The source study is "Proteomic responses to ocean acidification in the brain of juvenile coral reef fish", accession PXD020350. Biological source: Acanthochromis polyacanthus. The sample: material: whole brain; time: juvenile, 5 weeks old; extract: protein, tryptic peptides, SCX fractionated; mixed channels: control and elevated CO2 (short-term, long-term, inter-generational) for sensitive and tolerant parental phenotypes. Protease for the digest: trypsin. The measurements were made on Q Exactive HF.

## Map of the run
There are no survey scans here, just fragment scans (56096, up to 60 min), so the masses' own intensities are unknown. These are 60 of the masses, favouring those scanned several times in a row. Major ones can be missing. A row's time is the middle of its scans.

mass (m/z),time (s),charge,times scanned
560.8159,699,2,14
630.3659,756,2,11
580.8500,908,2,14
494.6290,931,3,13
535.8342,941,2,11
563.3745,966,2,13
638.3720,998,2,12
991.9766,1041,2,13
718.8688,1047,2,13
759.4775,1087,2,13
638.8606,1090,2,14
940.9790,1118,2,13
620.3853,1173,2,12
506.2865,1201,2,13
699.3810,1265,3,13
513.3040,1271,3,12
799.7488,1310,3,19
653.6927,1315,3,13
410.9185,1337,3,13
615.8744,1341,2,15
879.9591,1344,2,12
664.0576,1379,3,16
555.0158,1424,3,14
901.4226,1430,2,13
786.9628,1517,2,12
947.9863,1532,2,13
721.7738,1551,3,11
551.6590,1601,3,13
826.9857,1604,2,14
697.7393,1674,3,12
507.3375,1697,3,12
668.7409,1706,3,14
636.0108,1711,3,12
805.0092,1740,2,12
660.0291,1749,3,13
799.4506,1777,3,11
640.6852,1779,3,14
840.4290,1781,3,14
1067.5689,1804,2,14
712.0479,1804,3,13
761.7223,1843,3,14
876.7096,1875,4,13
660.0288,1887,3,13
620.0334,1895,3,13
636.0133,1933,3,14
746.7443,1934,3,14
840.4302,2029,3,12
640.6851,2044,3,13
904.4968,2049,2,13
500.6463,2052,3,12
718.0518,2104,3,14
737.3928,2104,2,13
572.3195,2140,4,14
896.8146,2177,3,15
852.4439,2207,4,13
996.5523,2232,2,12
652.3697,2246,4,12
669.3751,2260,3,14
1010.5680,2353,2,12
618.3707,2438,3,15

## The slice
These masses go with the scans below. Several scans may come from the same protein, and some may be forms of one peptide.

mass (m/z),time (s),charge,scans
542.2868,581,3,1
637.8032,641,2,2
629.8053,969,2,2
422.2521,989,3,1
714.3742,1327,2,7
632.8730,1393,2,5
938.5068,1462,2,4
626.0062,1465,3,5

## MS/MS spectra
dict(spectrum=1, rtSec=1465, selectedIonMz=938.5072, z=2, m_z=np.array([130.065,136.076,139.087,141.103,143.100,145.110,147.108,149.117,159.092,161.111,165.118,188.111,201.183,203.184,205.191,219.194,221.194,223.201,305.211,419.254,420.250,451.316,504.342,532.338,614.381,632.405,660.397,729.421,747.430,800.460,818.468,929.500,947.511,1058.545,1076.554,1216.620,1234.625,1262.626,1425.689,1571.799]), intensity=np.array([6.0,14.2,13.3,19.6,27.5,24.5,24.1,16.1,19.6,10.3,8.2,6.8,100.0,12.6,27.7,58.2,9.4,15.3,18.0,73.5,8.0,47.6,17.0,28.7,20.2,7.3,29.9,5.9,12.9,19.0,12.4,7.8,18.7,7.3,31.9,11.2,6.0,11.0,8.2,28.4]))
Candidate: [+304.2054]-NLQSAEEWYK[+304.2054] (almost certain, 99%)
From: Internexin neuronal intermediate filament protein, alpha b (A0A3Q1F529)
Annotation: {"y1": 451.316, "y2": 614.381, "y3": 800.460, "y4": 929.500, "y5": 1058.545, "y7": 1216.620, "b1": 419.254, "b2": 532.338, "b3": 660.397, "b4": 747.430, "b5": 818.468, "b6": 947.511, "b7": 1076.554, "b8": 1262.626, "b9": 1425.689, "b4-H2O": 729.421, "a2": 504.342, "a3": 632.405, "imm(Y)": 136.076, "imm(W)": 159.092, "intact tag": 305.211}

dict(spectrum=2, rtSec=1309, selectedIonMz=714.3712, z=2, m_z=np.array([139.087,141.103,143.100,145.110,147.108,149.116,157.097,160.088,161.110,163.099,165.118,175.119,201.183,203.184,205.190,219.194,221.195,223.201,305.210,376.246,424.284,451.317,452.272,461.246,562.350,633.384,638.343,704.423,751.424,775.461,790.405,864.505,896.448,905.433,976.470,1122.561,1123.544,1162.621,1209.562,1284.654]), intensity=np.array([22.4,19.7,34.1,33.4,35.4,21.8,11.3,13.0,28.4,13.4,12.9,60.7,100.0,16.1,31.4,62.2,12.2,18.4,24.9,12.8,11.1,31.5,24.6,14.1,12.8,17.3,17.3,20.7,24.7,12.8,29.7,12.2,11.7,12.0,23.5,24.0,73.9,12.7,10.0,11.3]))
Candidate: [+304.2054]-FADLSEQASR (almost certain, 99%)
From: Internexin neuronal intermediate filament protein, alpha b (A0A3Q1F529)
Annotation: {"y1": 175.119, "y4": 461.246, "y7": 790.405, "y8": 905.433, "y9": 976.470, "b3": 638.343, "b4": 751.424, "a1": 424.284, "intact tag": 305.210}

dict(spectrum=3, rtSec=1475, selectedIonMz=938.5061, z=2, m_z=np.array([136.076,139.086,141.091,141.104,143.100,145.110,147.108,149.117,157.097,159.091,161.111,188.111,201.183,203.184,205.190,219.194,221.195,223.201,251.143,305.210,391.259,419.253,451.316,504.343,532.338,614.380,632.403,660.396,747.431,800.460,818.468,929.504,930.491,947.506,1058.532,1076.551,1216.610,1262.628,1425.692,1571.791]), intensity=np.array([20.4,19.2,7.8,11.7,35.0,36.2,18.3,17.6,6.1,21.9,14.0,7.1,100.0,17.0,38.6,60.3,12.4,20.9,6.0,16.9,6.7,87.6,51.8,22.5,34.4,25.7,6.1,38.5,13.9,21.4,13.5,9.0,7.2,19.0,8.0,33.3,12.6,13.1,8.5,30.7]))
Same precursor as scan 1 and at about the same time. Recurring here: that scan's b8, b9, y1, y2, y3, y4, y5 and y7.
Candidate: [+304.2054]-NLQSAEEWYK[+304.2054] (almost certain, 99%)
From: Internexin neuronal intermediate filament protein, alpha b (A0A3Q1F529)
Annotation: {"y1": 451.316, "y2": 614.380, "y3": 800.460, "y4": 929.504, "y5": 1058.532, "y7": 1216.610, "b1": 419.253, "b2": 532.338, "b3": 660.396, "b4": 747.431, "b5": 818.468, "b6": 947.506, "b7": 1076.551, "b8": 1262.628, "b9": 1425.692, "b6-NH3": 930.491, "a1": 391.259, "a2": 504.343, "a3": 632.403, "imm(Y)": 136.076, "imm(W)": 159.091, "intact tag": 305.210}

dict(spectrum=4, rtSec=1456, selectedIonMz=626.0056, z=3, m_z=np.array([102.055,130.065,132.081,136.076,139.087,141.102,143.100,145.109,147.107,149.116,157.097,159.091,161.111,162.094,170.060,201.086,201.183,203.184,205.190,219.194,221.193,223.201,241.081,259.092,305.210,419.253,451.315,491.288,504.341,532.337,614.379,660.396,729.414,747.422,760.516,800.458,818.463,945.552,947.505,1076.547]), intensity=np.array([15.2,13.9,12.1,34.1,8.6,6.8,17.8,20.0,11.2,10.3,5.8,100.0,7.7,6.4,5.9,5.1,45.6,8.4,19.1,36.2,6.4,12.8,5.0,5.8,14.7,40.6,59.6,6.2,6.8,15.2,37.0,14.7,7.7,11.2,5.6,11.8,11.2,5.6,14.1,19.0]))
Same neutral mass as scan 3, in a different charge state and at about the same time. The peaks in common include that scan's b3, b4, b5, b6, b7, y1, y2 and y3.
Candidate: [+304.2054]-NLQSAEEWYK[+304.2054] (almost certain, 99%)
From: Internexin neuronal intermediate filament protein, alpha b (A0A3Q1F529)
Annotation: {"y1": 451.315, "y2": 614.379, "y3": 800.458, "b1": 419.253, "b2": 532.337, "b3": 660.396, "b4": 747.422, "b5": 818.463, "b6": 947.505, "b7": 1076.547, "b4-H2O": 729.414, "a2": 504.341, "AE internal": 201.086, "EE-H2O internal": 241.081, "EE internal": 259.092, "imm(E)": 102.055, "imm(Y)": 136.076, "imm(W)": 159.091, "intact tag": 305.210}

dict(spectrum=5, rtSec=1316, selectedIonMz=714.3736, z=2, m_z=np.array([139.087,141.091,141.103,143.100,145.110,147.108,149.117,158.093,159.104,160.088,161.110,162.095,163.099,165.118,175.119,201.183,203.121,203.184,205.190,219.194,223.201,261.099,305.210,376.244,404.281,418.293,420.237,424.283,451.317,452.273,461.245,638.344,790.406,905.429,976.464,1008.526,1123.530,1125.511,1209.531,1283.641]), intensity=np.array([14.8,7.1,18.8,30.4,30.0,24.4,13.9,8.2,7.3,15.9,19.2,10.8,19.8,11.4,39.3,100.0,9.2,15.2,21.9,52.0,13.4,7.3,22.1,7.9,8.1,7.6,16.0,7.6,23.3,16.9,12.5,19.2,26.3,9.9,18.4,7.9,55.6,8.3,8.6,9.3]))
Same precursor as scan 2 and at about the same time. Shared peaks include scan 2's b3, y1, y4, y7, y8 and y9.
Candidate: [+304.2054]-FADLSEQASR (almost certain, 99%)
From: Internexin neuronal intermediate filament protein, alpha b (A0A3Q1F529)
Annotation: {"y1": 175.119, "y4": 461.245, "y7": 790.406, "y8": 905.429, "y9": 976.464, "b1": 452.273, "b3": 638.344, "y1-NH3": 158.093, "a1": 424.283, "intact tag": 305.210}

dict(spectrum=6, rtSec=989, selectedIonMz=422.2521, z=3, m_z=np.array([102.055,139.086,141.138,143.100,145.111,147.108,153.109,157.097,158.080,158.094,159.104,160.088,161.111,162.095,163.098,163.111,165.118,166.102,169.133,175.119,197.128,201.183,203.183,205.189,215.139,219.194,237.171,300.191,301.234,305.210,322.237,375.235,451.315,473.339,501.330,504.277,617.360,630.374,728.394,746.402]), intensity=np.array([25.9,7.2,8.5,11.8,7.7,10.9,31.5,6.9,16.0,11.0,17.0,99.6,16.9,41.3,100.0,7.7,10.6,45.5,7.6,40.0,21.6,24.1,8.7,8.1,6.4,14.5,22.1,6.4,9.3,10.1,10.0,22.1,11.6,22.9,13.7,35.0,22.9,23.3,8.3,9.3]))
Candidate: [+304.2054]-TIEIESLR (almost certain, 99%)
From: Internexin neuronal intermediate filament protein, alpha b (A0A3Q1F529)
Annotation: {"y1": 175.119, "y3": 375.235, "y4": 504.277, "y5": 617.360, "y6": 746.402, "y1-NH3": 158.094, "y6-H2O": 728.394, "b2-H2O": 501.330, "b3-H2O": 630.374, "imm(E)": 102.055, "intact tag": 305.210}

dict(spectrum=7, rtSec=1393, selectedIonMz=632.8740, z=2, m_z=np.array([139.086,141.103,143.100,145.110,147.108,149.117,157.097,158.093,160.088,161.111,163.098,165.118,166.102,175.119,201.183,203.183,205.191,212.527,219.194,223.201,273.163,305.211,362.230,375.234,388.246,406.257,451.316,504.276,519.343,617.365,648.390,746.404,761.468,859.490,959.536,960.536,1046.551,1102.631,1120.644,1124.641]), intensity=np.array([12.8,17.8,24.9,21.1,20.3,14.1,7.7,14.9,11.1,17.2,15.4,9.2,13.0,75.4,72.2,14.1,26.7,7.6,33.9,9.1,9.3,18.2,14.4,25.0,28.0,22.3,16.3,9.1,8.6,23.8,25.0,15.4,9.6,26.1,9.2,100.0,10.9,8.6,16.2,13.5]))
Same neutral mass as scan 6, at another charge, but 7 min later. Recurring here: scan 6's y1, y3, y4, y5 and y6.
Candidate: [+304.2054]-TIEIESLR (almost certain, 99%)
From: Internexin neuronal intermediate filament protein, alpha b (A0A3Q1F529)
Annotation: {"y1": 175.119, "y3": 375.234, "y4": 504.276, "y5": 617.365, "y6": 746.404, "y7": 859.490, "b1": 406.257, "b2": 519.343, "b3": 648.390, "b4": 761.468, "y1-NH3": 158.093, "b6-H2O": 959.536, "intact tag": 305.211}

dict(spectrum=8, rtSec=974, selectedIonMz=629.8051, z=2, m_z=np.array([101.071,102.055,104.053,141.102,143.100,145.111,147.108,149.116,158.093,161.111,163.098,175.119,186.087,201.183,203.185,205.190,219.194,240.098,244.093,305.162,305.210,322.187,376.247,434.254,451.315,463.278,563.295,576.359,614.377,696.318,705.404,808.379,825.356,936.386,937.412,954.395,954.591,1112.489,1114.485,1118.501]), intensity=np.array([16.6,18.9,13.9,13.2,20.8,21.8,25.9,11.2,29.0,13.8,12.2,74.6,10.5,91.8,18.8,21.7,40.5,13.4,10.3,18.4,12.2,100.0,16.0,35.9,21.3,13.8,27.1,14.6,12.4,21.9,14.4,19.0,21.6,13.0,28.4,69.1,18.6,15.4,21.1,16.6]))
Candidate: [+304.2054]-EEMNEFR (almost certain, 98%)
From: Internexin neuronal intermediate filament protein, alpha b (A0A3Q1F529)
Annotation: {"y1": 175.119, "y2": 322.187, "y5": 696.318, "y6": 825.356, "b1": 434.254, "b2": 563.295, "b4": 808.379, "b5": 937.412, "y1-NH3": 158.093, "y2-NH3": 305.162, "imm(E)": 102.055, "imm(M)": 104.053, "intact tag": 305.210}

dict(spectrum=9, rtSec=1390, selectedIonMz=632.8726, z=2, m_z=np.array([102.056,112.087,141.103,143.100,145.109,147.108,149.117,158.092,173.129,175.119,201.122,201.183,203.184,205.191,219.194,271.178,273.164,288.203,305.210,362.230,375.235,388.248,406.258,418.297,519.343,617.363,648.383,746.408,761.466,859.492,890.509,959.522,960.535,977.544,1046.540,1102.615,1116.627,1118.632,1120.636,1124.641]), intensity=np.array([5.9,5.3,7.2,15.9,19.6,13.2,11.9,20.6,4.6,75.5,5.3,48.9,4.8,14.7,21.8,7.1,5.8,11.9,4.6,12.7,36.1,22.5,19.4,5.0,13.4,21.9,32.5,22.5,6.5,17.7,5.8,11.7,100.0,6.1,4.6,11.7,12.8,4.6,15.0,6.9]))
The same precursor as scan 7 and at about the same time. Shared peaks include that scan's b2, b3, b4, y1, y3, y5, y6 and y7.
Candidate: [+304.2054]-TIEIESLR (almost certain, 99%)
From: Internexin neuronal intermediate filament protein, alpha b (A0A3Q1F529)
Annotation: {"y1": 175.119, "y2": 288.203, "y3": 375.235, "y5": 617.363, "y6": 746.408, "y7": 859.492, "b1": 406.258, "b2": 519.343, "b3": 648.383, "b4": 761.466, "b5": 890.509, "b6": 977.544, "y1-NH3": 158.092, "y2-NH3": 271.178, "b6-H2O": 959.522, "SL-CO internal": 173.129, "SL internal": 201.122, "imm(E)": 102.056, "imm(R-NH3)": 112.087, "intact tag": 305.210}

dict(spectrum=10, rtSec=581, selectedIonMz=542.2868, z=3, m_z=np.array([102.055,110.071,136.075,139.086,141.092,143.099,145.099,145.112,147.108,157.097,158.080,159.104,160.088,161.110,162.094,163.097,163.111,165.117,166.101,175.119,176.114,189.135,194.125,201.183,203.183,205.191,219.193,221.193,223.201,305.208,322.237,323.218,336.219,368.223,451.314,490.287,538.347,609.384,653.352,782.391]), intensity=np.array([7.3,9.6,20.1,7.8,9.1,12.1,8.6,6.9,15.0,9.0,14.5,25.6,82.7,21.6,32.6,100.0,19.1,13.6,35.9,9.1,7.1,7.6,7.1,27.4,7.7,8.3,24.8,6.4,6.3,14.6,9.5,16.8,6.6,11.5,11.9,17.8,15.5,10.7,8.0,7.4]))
Candidate: [+304.2054]-GQYESM[+15.9949]ASK[+304.2054] (highly likely, 90%)
From: Internexin neuronal intermediate filament protein, alpha b (A0A3Q1F529)
Annotation: {"y1": 451.314, "y2": 538.347, "y3": 609.384, "b2": 490.287, "b3": 653.352, "b4": 782.391, "imm(E)": 102.055, "imm(Y)": 136.075, "intact tag": 305.208}

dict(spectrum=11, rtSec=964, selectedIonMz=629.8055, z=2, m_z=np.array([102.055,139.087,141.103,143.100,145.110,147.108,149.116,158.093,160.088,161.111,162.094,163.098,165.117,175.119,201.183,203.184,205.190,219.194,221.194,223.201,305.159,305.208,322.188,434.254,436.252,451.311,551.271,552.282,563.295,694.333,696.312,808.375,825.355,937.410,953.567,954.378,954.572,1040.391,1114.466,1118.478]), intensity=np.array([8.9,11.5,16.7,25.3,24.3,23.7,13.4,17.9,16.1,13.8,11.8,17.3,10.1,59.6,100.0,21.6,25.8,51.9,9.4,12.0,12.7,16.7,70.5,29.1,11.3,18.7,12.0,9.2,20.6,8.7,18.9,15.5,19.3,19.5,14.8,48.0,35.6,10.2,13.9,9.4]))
Same precursor as scan 8 and at about the same time. Shared peaks include scan 8's b1, b2, b4, b5, y1, y2, y5 and y6.
Candidate: [+304.2054]-EEMNEFR (almost certain, 99%)
From: Internexin neuronal intermediate filament protein, alpha b (A0A3Q1F529)
Annotation: {"y1": 175.119, "y2": 322.188, "y5": 696.312, "y6": 825.355, "b1": 434.254, "b2": 563.295, "b3": 694.333, "b4": 808.375, "b5": 937.410, "y1-NH3": 158.093, "y2-NH3": 305.159, "imm(E)": 102.055}

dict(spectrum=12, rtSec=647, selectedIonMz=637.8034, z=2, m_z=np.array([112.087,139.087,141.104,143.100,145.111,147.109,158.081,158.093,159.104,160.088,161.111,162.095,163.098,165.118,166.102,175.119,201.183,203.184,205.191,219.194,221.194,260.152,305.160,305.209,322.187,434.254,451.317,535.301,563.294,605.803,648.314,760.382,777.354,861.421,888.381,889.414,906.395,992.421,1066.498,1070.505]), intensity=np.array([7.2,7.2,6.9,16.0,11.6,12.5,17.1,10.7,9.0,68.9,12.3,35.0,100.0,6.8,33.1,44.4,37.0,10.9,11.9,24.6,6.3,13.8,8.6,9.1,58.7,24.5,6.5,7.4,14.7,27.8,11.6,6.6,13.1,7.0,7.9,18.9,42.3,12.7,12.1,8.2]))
Compared with scan 11, the neutral mass is about 16.00 Da heavier. Shared peaks include that scan's b1, b2, y1 and y2.
Candidate: [+304.2054]-EEM[+15.9949]NEFR (almost certain, 98%)
From: Internexin neuronal intermediate filament protein, alpha b (A0A3Q1F529)
Annotation: {"y1": 175.119, "y2": 322.187, "b1": 434.254, "b2": 563.294, "y1-NH3": 158.093, "y2-NH3": 305.160, "y5-CH4SO": 648.314, "y6-CH4SO": 777.354, "b4-CH4SO": 760.382, "b5-CH4SO": 889.414, "a2": 535.301, "precursor-CH4SO^2": 605.803, "imm(R-NH3)": 112.087}

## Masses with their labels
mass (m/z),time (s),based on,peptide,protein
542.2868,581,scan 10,[+304.2054]-GQYESM[+15.9949]ASK[+304.2054],"Internexin neuronal intermediate filament protein, alpha b (A0A3Q1F529)"
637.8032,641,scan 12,[+304.2054]-EEM[+15.9949]NEFR,"Internexin neuronal intermediate filament protein, alpha b (A0A3Q1F529)"
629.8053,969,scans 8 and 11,[+304.2054]-EEMNEFR,"Internexin neuronal intermediate filament protein, alpha b (A0A3Q1F529)"
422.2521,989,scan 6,[+304.2054]-TIEIESLR,"Internexin neuronal intermediate filament protein, alpha b (A0A3Q1F529)"
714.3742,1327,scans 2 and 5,[+304.2054]-FADLSEQASR,"Internexin neuronal intermediate filament protein, alpha b (A0A3Q1F529)"
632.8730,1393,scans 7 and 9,[+304.2054]-TIEIESLR,"Internexin neuronal intermediate filament protein, alpha b (A0A3Q1F529)"
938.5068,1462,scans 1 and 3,[+304.2054]-NLQSAEEWYK[+304.2054],"Internexin neuronal intermediate filament protein, alpha b (A0A3Q1F529)"
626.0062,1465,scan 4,[+304.2054]-NLQSAEEWYK[+304.2054],"Internexin neuronal intermediate filament protein, alpha b (A0A3Q1F529)"

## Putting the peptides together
- Scans 1, 2, 3, 4, 5, 6, 7, 8, 9, 10, 11 and 12: 5 peptides of Internexin neuronal intermediate filament protein, alpha b (A0A3Q1F529). These scans cover residues 264-282, 285-294, 304-310 and 317-324 of its 482 residues.